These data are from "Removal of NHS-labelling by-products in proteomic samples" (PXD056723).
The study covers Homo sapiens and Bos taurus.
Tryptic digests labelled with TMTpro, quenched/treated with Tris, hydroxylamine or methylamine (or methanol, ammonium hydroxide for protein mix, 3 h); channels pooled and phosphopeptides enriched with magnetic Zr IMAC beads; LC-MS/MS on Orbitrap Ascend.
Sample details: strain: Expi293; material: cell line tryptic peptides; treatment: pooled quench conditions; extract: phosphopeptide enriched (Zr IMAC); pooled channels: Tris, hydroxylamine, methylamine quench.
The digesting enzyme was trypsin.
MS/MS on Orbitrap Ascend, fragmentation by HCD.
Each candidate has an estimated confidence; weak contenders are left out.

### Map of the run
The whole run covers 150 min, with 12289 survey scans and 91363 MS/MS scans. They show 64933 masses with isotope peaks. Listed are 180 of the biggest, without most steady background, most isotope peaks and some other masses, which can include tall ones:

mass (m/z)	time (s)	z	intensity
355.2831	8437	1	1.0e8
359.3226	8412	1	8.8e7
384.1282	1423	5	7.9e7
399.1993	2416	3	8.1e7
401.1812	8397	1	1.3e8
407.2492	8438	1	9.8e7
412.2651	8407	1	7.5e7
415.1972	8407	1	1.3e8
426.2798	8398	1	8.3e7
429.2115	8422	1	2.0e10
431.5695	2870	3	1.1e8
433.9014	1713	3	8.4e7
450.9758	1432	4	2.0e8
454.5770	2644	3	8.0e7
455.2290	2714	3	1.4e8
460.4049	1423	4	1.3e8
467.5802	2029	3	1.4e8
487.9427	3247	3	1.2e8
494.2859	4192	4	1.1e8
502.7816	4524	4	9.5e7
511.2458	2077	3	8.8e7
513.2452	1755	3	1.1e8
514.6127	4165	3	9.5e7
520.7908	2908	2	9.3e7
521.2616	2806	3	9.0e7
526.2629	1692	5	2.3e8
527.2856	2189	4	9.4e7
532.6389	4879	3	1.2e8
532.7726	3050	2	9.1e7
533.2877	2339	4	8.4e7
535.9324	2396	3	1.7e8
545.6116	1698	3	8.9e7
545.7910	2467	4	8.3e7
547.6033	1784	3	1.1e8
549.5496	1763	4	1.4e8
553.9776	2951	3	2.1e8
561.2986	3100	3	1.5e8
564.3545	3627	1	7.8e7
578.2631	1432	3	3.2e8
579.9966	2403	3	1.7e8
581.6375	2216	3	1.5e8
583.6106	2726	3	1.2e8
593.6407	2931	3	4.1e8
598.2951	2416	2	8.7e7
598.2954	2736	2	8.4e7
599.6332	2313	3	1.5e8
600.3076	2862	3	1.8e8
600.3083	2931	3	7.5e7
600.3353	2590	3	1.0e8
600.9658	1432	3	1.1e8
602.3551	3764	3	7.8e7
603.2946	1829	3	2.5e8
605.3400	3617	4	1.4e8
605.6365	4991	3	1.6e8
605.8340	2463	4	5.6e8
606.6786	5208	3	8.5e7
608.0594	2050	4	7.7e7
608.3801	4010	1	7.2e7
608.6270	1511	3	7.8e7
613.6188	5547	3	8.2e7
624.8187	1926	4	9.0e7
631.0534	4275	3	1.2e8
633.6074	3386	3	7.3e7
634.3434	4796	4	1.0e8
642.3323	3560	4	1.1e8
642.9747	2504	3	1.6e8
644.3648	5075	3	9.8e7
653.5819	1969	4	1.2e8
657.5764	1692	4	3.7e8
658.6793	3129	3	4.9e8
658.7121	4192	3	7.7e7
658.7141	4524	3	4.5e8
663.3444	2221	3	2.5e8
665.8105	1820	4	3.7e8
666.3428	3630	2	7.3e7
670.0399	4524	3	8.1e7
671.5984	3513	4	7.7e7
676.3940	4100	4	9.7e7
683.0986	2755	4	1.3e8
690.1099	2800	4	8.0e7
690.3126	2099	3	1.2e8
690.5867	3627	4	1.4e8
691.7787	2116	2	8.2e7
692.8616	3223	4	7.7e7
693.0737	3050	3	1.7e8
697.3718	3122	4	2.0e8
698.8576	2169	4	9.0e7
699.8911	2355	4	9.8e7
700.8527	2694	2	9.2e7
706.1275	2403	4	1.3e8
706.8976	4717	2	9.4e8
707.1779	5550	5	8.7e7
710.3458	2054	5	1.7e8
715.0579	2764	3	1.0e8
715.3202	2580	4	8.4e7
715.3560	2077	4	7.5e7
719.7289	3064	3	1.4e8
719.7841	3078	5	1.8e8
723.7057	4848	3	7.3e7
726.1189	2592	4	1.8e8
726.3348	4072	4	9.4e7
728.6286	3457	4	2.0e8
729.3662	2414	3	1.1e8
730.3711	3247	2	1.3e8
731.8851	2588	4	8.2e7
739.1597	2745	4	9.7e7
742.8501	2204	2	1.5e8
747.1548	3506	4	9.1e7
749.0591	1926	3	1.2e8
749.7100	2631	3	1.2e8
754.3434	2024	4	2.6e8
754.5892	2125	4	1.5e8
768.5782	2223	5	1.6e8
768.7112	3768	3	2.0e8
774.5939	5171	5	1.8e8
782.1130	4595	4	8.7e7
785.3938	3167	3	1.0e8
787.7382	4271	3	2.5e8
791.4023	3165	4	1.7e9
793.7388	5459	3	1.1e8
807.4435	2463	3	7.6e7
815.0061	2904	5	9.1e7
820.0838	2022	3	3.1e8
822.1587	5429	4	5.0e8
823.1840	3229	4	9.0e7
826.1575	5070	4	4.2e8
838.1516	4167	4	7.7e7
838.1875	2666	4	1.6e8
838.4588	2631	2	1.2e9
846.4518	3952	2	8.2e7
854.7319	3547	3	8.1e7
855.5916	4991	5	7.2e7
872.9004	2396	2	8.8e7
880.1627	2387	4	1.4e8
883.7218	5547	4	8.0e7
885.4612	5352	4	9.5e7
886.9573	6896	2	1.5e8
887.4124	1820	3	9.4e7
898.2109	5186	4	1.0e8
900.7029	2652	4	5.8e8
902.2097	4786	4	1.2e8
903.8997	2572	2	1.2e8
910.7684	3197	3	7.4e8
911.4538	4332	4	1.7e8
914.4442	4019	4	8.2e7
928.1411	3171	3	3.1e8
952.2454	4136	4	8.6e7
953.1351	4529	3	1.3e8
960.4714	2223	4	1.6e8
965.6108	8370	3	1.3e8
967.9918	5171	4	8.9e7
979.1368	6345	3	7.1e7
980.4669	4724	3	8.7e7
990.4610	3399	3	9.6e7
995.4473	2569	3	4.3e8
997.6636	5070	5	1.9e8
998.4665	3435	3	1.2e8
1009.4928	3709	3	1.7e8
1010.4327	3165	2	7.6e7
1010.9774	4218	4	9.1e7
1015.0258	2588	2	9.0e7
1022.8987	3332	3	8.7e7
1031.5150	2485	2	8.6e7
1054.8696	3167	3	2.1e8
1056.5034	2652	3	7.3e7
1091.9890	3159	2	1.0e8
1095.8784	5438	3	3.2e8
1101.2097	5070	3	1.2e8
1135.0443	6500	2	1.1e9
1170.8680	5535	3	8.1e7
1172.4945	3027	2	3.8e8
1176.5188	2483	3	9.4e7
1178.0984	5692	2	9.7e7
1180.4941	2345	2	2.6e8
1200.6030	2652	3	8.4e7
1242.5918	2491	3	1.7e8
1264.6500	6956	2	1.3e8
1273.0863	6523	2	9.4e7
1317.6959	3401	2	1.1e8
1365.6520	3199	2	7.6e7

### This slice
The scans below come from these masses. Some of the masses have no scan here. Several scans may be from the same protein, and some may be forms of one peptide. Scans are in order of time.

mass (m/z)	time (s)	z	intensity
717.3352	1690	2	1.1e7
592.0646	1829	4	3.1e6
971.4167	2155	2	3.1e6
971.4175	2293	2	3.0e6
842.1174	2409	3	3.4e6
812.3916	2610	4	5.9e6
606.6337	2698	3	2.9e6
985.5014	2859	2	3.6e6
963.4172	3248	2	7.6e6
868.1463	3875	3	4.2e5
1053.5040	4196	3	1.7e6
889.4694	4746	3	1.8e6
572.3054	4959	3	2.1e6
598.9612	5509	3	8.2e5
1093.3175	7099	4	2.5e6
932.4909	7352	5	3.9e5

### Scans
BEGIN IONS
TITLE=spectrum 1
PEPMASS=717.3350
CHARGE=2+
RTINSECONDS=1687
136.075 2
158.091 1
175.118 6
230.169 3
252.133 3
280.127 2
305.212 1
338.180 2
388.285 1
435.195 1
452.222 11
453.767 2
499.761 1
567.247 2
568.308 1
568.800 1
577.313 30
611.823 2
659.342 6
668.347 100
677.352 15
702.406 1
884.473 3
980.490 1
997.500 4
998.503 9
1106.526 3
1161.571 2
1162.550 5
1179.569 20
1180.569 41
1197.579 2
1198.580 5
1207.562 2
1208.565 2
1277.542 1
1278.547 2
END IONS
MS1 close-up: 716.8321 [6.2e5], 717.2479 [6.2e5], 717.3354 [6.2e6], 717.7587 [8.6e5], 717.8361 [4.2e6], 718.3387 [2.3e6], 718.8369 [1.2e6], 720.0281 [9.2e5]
Ions assigned: 668.347 prec-H3PO4++, 577.313 y7++, 452.222 y3, 175.118 y1, 884.473 b6-H3PO4, 611.823 y8-H3PO4++, 280.127 b3-H3PO4, 567.247 y4, 1161.571 b8-H3PO4, 136.075 immonium Y, 338.180 y2, 702.406 internal PGK(+304.21)D, 305.212 tag ion, 435.195 y3-NH3, 568.308 y7-H2O++, 158.091 y1-NH3, 499.761 b7-H3PO4++, 568.800 y7-NH3++
Peptide matches:
1. (+42.01)-AS(+79.97)PGK(+304.21)DNYR (prob. 99%)
Source protein: Importin subunit alpha-7 (KPNA6, O60684) (or a close relative)

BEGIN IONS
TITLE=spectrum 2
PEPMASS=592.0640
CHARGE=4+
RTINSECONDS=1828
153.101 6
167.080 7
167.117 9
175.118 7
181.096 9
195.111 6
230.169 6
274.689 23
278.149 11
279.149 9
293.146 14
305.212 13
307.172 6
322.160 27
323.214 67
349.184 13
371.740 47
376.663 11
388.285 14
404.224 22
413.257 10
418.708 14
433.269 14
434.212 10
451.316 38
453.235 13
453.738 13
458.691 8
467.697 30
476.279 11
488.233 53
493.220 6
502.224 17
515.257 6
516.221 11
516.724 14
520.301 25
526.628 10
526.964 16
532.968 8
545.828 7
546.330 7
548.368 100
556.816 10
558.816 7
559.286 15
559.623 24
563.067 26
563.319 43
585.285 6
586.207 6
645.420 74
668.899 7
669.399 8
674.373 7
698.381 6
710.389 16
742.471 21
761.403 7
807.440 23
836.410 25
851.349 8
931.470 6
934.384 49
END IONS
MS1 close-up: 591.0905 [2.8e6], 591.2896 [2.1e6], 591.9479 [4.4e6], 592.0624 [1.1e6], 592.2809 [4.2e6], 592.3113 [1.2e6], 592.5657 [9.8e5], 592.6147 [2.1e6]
Ions assigned: 520.301 b2, 807.440 y7, 404.224 y7++, 710.389 y6, 433.269 b1, 305.212 tag ion, 476.279 y4, 669.399 y9++ isotope, 175.118 y1, 674.373 b4, 668.899 y9++, 761.403 b5, 307.172 y5++, 931.470 b7-H3PO4
Peptide matches:
1. (+304.21)-QSPGSTS(+79.97)PK(+304.21)PPHTLSR (prob. 75%)
2. (+304.21)-QSPGST(+79.97)SPK(+304.21)PPHTLSR (prob. 15%)
3. anything else (prob. 10%)
Source protein: Ribosomal RNA-processing protein 8 (RRP8, O43159)

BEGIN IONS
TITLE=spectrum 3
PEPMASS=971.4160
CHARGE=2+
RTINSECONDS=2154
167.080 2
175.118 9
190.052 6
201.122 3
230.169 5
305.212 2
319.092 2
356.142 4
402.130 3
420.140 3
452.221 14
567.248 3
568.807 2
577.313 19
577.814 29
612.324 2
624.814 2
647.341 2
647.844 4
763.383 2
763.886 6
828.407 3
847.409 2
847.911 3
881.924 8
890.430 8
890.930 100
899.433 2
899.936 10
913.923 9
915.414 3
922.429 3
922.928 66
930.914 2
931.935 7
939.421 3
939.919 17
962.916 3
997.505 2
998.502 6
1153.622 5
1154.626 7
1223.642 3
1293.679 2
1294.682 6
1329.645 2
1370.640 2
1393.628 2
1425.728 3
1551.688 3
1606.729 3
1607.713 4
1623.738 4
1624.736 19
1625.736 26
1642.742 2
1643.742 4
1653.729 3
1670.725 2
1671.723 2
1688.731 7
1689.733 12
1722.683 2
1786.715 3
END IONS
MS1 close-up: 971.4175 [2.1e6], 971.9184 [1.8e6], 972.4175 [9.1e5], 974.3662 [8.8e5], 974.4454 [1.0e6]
Compared with scan 1, the neutral mass is about 508.16 Da heavier. Recurring here: scan 1's y1, y3, y4 and y7++.
Ions assigned: 577.313 y7++, 452.221 y3, 175.118 y1, 190.052 b1, 1153.622 y7, 1623.738 y11, 356.142 b3-CH4SO, 402.130 b3-H2O, 420.140 b3, 939.421 prec-CH4SO++, 567.248 y4, 922.429 prec-H3PO4++, 305.212 tag ion, 647.341 y9-H3PO4++, 1293.679 y9-H3PO4, 763.383 y11-H3PO4++, 319.092 b2
Peptide matches:
1. (+42.01)-M(+15.99)ETMAS(+79.97)PGK(+304.21)DNYR (prob. 99%)
Source protein: Importin subunit alpha-7 (KPNA6, O60684)

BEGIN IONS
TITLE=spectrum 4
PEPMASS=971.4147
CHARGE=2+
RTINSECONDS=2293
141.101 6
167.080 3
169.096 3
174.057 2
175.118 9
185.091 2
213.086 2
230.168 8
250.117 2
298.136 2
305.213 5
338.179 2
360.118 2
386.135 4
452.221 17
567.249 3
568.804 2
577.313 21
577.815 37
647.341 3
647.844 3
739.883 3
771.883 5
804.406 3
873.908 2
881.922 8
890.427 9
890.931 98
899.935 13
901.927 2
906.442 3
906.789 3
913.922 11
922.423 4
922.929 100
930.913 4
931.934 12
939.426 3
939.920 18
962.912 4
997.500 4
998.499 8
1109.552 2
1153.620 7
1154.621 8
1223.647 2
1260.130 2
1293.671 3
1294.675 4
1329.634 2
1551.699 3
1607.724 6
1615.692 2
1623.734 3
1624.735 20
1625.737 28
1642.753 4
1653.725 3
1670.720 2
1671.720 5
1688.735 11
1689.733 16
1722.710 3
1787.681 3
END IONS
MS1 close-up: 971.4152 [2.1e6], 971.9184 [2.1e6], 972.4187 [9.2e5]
Same precursor as scan 3, but 2 min later. A modification may sit on another residue here, which would move the fragments between the two sites. Recurring here: scan 3's y1, y3, y4, y7 and y7++.
Ions assigned: 577.313 y7++, 452.221 y3, 175.118 y1, 1154.621 y7 isotope, 1153.620 y7, 305.213 tag ion, 922.423 prec-H3PO4++, 1294.675 y9-H3PO4 isotope, 386.135 b3-H2O, 962.912 prec-NH3++, 567.249 y4, 647.844 y9-H3PO4++ isotope, 647.341 y9-H3PO4++, 1293.671 y9-H3PO4, 174.057 b1, 338.179 y2, 568.804 y7-NH3++
Peptide matches:
1. (+42.01)-METM(+15.99)AS(+79.97)PGK(+304.21)DNYR (prob. 85%)
2. anything else (prob. 15%)
Source protein: Importin subunit alpha-7 (KPNA6, O60684)

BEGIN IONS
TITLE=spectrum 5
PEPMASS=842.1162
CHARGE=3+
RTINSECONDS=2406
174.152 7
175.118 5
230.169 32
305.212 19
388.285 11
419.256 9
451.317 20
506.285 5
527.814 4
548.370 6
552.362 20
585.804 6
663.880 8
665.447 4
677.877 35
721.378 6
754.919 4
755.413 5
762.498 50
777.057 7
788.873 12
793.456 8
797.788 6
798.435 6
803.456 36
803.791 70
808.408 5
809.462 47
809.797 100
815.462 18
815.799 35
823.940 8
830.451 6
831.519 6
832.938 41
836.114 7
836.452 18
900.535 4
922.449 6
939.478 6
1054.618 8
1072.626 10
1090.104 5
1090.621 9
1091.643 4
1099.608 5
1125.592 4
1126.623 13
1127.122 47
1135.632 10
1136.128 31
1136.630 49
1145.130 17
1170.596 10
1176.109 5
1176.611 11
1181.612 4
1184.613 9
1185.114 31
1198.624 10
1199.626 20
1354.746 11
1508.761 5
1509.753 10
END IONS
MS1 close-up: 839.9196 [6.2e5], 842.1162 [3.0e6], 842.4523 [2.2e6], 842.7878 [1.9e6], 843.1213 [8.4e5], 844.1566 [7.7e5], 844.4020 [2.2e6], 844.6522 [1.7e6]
Ions assigned: 809.797 prec-H3PO4+++ isotope, 762.498 y4, 809.462 prec-H3PO4+++, 832.938 b12-H3PO4++, 677.877 b8++, 451.317 y1, 552.362 y2, 305.212 tag ion, 836.452 prec-H2O+++ isotope, 1354.746 b8, 1072.626 y8-H3PO4, 1170.596 y8, 419.256 b1, 836.114 prec-H2O+++, 798.435 b11++, 721.378 b4, 585.804 y8++, 922.449 b7, 831.519 y5-H3PO4, 808.408 b5, 506.285 b2, 754.919 b10++, 665.447 y3
Peptide matches:
1. (+304.21)-NSSQSGGK(+304.21)PGSS(+79.97)PITK(+304.21) (prob. 95%)
Source protein: Mediator of RNA polymerase II transcription subunit 1 (MED1, Q15648)

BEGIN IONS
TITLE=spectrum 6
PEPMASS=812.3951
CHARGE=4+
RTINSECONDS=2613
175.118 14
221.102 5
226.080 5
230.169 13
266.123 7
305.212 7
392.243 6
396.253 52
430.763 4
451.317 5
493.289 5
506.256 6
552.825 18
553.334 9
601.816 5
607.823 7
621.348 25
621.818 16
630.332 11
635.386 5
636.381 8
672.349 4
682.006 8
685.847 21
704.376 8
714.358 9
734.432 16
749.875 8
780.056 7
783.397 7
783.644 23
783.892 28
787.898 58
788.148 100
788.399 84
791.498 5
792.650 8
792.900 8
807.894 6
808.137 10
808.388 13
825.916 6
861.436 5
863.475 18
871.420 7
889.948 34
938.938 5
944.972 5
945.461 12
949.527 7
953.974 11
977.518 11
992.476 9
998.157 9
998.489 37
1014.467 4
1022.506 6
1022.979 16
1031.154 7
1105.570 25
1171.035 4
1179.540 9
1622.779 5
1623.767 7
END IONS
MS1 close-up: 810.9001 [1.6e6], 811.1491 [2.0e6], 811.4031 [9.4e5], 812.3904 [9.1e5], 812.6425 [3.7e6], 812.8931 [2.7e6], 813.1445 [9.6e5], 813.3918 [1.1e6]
Ions assigned: 788.148 prec-H3PO4++++ isotope, 788.399 prec-H3PO4++++ 2nd isotope, 787.898 prec-H3PO4++++, 396.253 y4++, 889.948 y14-H3PO4++, 621.348 b3, 1105.570 b7, 685.847 b9++, 552.825 y7-H3PO4++, 863.475 b5, 1022.979 b16++, 621.818 b8++, 734.432 b4, 175.118 y1, 808.388 prec-NH3++++ isotope, 977.518 b6, 953.974 y15-H3PO4++, 808.137 prec-NH3++++, 714.358 b10++, 1179.540 b19-H3PO4++, 749.875 b11++, 704.376 y10-H3PO4++, 305.212 tag ion, 871.420 b13++, 266.123 internal QH, 1623.767 prec++, 392.243 b1, 1022.506 y16-H3PO4++, 807.894 prec-H2O++++, 825.916 y12-H3PO4++, 791.498 y4, 493.289 b2, 601.816 y7++, 938.938 y14++, 861.436 y13-H3PO4++, 1014.467 b16-NH3++, 430.763 y5-H3PO4++
Peptide matches:
1. (+304.21)-STQIENQHQGAQDTSDLMS(+79.97)PSK(+304.21)R (prob. 99%)
Source protein: Integrator complex subunit 10 (INTS10, Q9NVR2)

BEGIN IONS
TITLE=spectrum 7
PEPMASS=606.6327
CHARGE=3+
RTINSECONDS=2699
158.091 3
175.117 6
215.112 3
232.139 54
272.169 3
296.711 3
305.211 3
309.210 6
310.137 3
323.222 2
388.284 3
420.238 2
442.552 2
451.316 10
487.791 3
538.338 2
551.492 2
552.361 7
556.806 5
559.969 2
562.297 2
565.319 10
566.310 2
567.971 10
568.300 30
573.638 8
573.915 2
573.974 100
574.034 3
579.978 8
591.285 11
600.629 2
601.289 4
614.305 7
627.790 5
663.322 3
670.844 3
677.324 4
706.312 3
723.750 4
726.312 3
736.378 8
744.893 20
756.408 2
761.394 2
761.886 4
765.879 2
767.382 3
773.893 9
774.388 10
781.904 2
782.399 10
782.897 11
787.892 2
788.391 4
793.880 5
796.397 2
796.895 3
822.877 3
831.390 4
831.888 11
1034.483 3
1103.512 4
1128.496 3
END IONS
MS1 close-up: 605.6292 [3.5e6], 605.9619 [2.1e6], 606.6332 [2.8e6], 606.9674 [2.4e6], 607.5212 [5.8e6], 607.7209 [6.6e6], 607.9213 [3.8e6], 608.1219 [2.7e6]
Ions assigned: 573.974 prec-H3PO4+++, 232.139 y2, 744.893 b10-H3PO4++, 591.285 y5, 565.319 b7-H3PO4++, 614.305 b7++, 309.210 b2++, 175.117 y1, 793.880 b10++, 1103.512 y10-H3PO4, 215.112 y2-NH3, 158.091 y1-NH3, 1034.483 y9, 670.844 b8++, 305.211 tag ion, 767.382 b3-NH3, 706.312 y6, 600.629 prec-H2O+++, 756.408 a3
Peptide matches:
1. (+304.21)-RRS(+79.97)NTLDIMDGR (prob. 95%)
Source protein: Protein furry homolog-like (FRYL, O94915)

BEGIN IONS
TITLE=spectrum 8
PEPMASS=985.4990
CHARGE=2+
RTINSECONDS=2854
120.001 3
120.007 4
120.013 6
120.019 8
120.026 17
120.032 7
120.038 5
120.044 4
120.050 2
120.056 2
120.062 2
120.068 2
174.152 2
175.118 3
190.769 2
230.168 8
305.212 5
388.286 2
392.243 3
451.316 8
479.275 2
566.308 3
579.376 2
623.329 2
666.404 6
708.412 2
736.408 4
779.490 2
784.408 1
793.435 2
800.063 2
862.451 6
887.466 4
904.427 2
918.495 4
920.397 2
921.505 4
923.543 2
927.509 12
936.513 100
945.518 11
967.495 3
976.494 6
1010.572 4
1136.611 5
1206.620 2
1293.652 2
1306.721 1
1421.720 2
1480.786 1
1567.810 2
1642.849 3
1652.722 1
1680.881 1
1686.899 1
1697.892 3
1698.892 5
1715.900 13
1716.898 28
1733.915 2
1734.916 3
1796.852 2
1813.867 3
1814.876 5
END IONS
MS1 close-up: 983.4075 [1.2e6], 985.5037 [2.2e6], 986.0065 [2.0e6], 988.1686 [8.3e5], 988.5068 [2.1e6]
Ions assigned: 936.513 prec-H3PO4++, 451.316 y1, 976.494 prec-H2O++, 666.404 y3, 862.451 b7-H3PO4, 305.212 tag ion, 1136.611 y9-H3PO4, 736.408 b5, 1010.572 y7, 392.243 b1, 566.308 b3, 579.376 y2, 923.543 y6, 623.329 b4, 1421.720 b13-H3PO4, 479.275 b2, 1293.652 b12-H3PO4, 793.435 b6, 1206.620 b11-H3PO4, 779.490 y4, 708.412 a5, 1480.786 y13-H3PO4, 1306.721 y11-H3PO4
Peptide matches:
1. (+304.21)-SSSGLGS(+79.97)SGSLSQK(+304.21) (prob. 98%)
Source protein: Mediator of RNA polymerase II transcription subunit 1 (MED1, Q15648)

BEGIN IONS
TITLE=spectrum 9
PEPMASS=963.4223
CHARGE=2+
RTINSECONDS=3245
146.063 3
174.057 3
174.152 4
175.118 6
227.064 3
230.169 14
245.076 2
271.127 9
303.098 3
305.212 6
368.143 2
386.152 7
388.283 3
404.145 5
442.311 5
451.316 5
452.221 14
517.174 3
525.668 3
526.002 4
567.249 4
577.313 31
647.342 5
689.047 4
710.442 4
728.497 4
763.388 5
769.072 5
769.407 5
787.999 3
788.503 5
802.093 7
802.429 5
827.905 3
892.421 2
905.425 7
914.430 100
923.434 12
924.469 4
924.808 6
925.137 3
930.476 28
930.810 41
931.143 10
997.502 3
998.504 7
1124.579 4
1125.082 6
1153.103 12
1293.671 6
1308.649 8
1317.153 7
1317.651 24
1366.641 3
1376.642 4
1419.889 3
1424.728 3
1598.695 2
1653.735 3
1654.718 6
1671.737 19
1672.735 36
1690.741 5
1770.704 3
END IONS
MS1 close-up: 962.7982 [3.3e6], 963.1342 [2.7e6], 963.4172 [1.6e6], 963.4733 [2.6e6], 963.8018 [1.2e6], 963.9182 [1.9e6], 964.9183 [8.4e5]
Against scan 4, the neutral mass is about 15.98 Da lighter. The peaks in common include scan 4's b1, y1, y3, y4 and y7++.
Ions assigned: 914.430 prec-H3PO4++, 577.313 y7++, 452.221 y3, 1293.671 y9-H3PO4, 175.118 y1, 305.212 tag ion, 763.388 y11-H3PO4++, 404.145 b3, 647.342 y9-H3PO4++, 567.249 y4, 1376.642 b10-H3PO4, 827.905 y12-H3PO4++, 146.063 a1, 1424.728 y10-H3PO4, 174.057 b1, 517.174 b4-H2O, 1653.735 b12-H3PO4, 303.098 b2
Peptide matches:
1. (+42.01)-METMAS(+79.97)PGK(+304.21)DNYR (prob. 99%)
Source protein: Importin subunit alpha-7 (KPNA6, O60684)

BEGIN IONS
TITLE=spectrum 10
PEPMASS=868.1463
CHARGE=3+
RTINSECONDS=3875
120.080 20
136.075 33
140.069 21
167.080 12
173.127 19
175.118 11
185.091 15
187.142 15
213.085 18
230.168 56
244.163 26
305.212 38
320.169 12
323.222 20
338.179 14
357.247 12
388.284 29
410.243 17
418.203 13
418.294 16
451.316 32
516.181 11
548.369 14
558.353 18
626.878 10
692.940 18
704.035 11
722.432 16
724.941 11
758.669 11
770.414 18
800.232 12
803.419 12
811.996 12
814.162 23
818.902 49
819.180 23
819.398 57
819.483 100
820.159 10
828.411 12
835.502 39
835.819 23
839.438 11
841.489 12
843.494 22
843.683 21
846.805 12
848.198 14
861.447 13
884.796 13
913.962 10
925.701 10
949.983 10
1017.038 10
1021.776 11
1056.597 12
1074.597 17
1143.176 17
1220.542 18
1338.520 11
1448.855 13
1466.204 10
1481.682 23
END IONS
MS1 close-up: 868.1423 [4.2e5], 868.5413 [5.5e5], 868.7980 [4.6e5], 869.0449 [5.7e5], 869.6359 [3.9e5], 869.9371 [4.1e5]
Ions assigned: 819.483 y5, 835.502 prec-H3PO4+++, 305.212 tag ion, 451.316 y1, 843.494 b11-H3PO4++, 558.353 b3-H2O, 410.243 y5++, 722.432 y4, 418.294 b1, 548.369 a3, 1448.855 b8, 1056.597 y8-H3PO4, 724.941 b8++, 626.878 b6++
Peptide matches:
1. (+304.21)-LASPM(+15.99)K(+304.21)PVPGT(+79.97)PPSSK(+304.21) (prob. 85%)
2. anything else (prob. 15%)
Source protein: Mediator of RNA polymerase II transcription subunit 1 (MED1, Q15648)

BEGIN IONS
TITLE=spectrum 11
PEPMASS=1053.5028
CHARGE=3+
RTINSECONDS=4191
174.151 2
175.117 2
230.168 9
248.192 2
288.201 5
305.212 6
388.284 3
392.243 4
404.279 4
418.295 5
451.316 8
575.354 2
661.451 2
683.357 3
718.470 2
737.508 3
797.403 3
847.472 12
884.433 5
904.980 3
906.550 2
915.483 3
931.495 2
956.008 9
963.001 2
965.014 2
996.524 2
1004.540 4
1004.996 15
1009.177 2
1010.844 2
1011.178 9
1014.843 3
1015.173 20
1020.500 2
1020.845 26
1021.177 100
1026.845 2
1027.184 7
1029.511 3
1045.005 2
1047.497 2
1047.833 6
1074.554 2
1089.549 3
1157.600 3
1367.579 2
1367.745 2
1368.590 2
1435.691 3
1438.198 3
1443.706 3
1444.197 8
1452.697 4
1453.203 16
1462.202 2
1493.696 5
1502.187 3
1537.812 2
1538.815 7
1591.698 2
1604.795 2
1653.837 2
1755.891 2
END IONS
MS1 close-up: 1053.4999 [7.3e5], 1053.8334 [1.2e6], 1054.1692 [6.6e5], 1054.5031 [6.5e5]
Ions assigned: 1020.845 prec-H3PO4+++, 847.472 y12++, 451.316 y1, 1047.833 prec-NH3+++, 305.212 tag ion, 884.433 b5, 392.243 b1, 1157.600 y7, 683.357 b3, 904.980 y13++, 797.403 b4, 1047.497 prec-H2O+++, 1368.590 b10-H3PO4 isotope, 931.495 y5, 1367.579 b10-H3PO4
Peptide matches:
1. (+304.21)-SYQNSPSS(+79.97)DDGIRPLPEYSTEK(+304.21) (prob. 45%)
2. (+304.21)-SYQNSPS(+79.97)SDDGIRPLPEYSTEK(+304.21) (prob. 40%)
3. (+304.21)-SYQNS(+79.97)PSSDDGIRPLPEYSTEK(+304.21) (prob. 5%)
Source protein: Mediator of RNA polymerase II transcription subunit 1 (MED1, Q15648)

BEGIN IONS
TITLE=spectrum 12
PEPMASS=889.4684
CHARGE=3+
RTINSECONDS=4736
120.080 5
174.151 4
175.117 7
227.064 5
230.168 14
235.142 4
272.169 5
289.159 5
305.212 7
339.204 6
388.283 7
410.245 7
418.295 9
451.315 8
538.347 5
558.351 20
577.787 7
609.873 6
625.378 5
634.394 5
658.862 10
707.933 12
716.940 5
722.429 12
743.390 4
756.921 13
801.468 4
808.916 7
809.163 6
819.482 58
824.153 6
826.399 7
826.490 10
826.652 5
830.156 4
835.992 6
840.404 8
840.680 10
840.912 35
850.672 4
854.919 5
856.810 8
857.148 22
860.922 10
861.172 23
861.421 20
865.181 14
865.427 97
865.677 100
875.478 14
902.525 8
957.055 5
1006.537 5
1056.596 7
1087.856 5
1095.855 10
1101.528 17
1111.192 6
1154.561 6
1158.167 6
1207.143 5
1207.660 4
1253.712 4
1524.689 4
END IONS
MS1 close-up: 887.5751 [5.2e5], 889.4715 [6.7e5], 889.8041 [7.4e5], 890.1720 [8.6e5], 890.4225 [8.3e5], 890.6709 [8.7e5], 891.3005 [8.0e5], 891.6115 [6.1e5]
Against scan 10, this peptide measures about 63.97 Da heavier. The peaks in common include scan 10's b1, y1, y4, y5 and y5++. Moved by the same mass, divided by the ion's charge: scan 10's b6++ to 658.862, b8++ to 756.921.
Ions assigned: 819.482 y5, 857.148 prec-H3PO4+++ isotope, 558.351 b3-H3PO4, 875.478 b11-H3PO4++, 756.921 b8++, 707.933 b8-H3PO4++, 722.429 y4, 658.862 b6++, 418.295 b1, 902.525 y6-H3PO4, 856.810 prec-H3PO4+++, 451.315 y1, 410.245 y5++, 305.212 tag ion, 577.787 y8++, 1056.596 y8-H3PO4, 1154.561 y8, 609.873 b6-H3PO4++, 625.378 y3, 957.055 y13-H3PO4++, 538.347 y2, 801.468 y5-H2O
Peptide matches:
1. (+304.21)-LAS(+79.97)PMK(+304.21)PVPGT(+79.97)PPSSK(+304.21) (prob. 99%)
Source protein: Mediator of RNA polymerase II transcription subunit 1 (MED1, Q15648)

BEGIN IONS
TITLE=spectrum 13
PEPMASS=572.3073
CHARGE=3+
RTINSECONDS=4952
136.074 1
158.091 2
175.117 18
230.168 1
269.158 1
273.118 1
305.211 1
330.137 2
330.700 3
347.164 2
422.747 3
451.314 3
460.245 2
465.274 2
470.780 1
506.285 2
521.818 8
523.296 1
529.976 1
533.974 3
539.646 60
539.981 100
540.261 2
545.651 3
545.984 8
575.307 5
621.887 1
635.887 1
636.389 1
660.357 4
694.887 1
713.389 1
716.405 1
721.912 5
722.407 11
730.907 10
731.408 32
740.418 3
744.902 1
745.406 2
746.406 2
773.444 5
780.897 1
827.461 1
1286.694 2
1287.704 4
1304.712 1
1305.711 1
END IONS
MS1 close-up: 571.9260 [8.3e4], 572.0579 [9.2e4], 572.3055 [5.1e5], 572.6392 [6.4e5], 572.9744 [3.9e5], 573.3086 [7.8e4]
Ions assigned: 539.981 prec-H3PO4+++ isotope, 539.646 prec-H3PO4+++, 175.117 y1, 521.818 y9++, 575.307 b3-H3PO4, 773.444 y7, 721.912 b11-H3PO4++, 660.357 y6, 422.747 b5-H3PO4++, 158.091 y1-NH3, 460.245 y4, 506.285 b2, 465.274 y8++, 347.164 y3, 330.137 y3-NH3, 305.211 tag ion, 713.389 b10++, 636.389 b9-H3PO4++ isotope, 273.118 y2-NH3, 635.887 b9-H3PO4++
Peptide matches:
1. (+304.21)-SNS(+79.97)LRLSLIGDR (prob. 95%)
Source protein: Protein furry homolog-like (FRYL, O94915)

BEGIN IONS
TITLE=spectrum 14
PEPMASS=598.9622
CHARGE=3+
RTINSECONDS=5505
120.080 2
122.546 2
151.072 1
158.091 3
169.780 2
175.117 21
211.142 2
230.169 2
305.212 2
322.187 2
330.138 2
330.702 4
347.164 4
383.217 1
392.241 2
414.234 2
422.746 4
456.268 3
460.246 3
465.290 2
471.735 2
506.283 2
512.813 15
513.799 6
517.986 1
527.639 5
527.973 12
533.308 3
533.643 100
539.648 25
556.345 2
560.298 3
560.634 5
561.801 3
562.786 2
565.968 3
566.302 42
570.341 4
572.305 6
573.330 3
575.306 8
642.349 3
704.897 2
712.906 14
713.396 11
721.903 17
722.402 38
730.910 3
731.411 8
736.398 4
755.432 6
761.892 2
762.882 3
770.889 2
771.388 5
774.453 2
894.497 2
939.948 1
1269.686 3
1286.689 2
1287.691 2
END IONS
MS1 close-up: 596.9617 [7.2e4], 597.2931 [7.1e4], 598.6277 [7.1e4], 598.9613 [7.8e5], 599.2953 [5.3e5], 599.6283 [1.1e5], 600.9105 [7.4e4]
Relative to scan 13, the neutral mass is about 79.96 Da heavier. Shared peaks include that scan's b2, y1, y3 and y4. Shifted by that mass, divided by the ion's charge: scan 13's y9++ to 561.801.
Ions assigned: 566.302 prec-H3PO4+++, 175.117 y1, 512.813 y9-H3PO4++, 575.306 b3-H3PO4, 755.432 y7-H3PO4, 347.164 y3, 422.746 b5-H3PO4++, 460.246 y4, 573.330 y5, 158.091 y1-NH3, 642.349 y6-H3PO4, 561.801 y9++, 456.268 y8-H3PO4++, 761.892 b11-H3PO4++, 471.735 b5++, 330.138 y3-NH3, 562.786 b7-H3PO4++, 305.212 tag ion, 506.283 b2, 392.241 b1
Peptide matches:
1. (+304.21)-SNS(+79.97)LRLS(+79.97)LIGDR (prob. 98%)
Source protein: Protein furry homolog-like (FRYL, O94915)

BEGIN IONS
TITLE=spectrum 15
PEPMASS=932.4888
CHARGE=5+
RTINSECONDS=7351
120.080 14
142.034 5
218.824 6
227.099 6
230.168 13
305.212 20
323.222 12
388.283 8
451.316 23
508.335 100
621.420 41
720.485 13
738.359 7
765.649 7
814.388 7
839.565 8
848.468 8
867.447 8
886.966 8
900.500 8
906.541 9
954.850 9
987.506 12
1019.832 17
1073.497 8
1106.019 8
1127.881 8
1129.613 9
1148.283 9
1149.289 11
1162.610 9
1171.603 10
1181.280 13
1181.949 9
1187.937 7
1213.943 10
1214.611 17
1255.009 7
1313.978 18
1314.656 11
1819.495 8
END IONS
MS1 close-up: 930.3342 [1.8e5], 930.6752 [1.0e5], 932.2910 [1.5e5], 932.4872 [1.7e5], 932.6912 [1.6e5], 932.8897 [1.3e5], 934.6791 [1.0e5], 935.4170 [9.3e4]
Ions assigned: no assignments
Peptide matches: no confident match

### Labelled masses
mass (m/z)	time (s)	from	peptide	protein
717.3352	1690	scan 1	(+42.01)-AS(+79.97)PGK(+304.21)DNYR	KPNA6 (or a close relative)
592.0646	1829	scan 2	(+304.21)-QSPGSTS(+79.97)PK(+304.21)PPHTLSR (site uncertain)	RRP8
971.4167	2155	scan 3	(+42.01)-M(+15.99)ETMAS(+79.97)PGK(+304.21)DNYR	KPNA6
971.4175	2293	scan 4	(+42.01)-METM(+15.99)AS(+79.97)PGK(+304.21)DNYR	KPNA6
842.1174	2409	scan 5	(+304.21)-NSSQSGGK(+304.21)PGSS(+79.97)PITK(+304.21)	MED1
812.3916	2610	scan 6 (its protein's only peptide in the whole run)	(+304.21)-STQIENQHQGAQDTSDLMS(+79.97)PSK(+304.21)R	INTS10 (rests on one peptide)
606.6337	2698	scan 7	(+304.21)-RRS(+79.97)NTLDIMDGR	FRYL
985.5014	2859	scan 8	(+304.21)-SSSGLGS(+79.97)SGSLSQK(+304.21)	MED1
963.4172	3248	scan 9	(+42.01)-METMAS(+79.97)PGK(+304.21)DNYR	KPNA6
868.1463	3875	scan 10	(+304.21)-LASPM(+15.99)K(+304.21)PVPGT(+79.97)PPSSK(+304.21)	MED1
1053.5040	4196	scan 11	(+304.21)-SYQNSPSS(+79.97)DDGIRPLPEYSTEK(+304.21) (site uncertain)	MED1
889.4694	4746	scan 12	(+304.21)-LAS(+79.97)PMK(+304.21)PVPGT(+79.97)PPSSK(+304.21)	MED1
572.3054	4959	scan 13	(+304.21)-SNS(+79.97)LRLSLIGDR	FRYL
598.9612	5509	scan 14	(+304.21)-SNS(+79.97)LRLS(+79.97)LIGDR	FRYL
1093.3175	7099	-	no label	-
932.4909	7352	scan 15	no label	-

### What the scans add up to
- Scans 1, 3, 4 and 9: 2 peptides of Importin subunit alpha-7 (KPNA6, O60684). These scans cover residues 1-13 of its 536 residues. 1 of the peptides could also come from a close relative.
- Scans 5, 8, 10, 11 and 12: 4 peptides of Mediator of RNA polymerase II transcription subunit 1 (MED1, Q15648). These scans cover residues 1145-1160, 1205-1220, 1245-1258 and 1475-1496 of its 1581 residues.
- Scans 7, 13 and 14: 2 peptides of Protein furry homolog-like (FRYL, O94915). These scans cover residues 1939-1950 and 1955-1966 of its 3013 residues.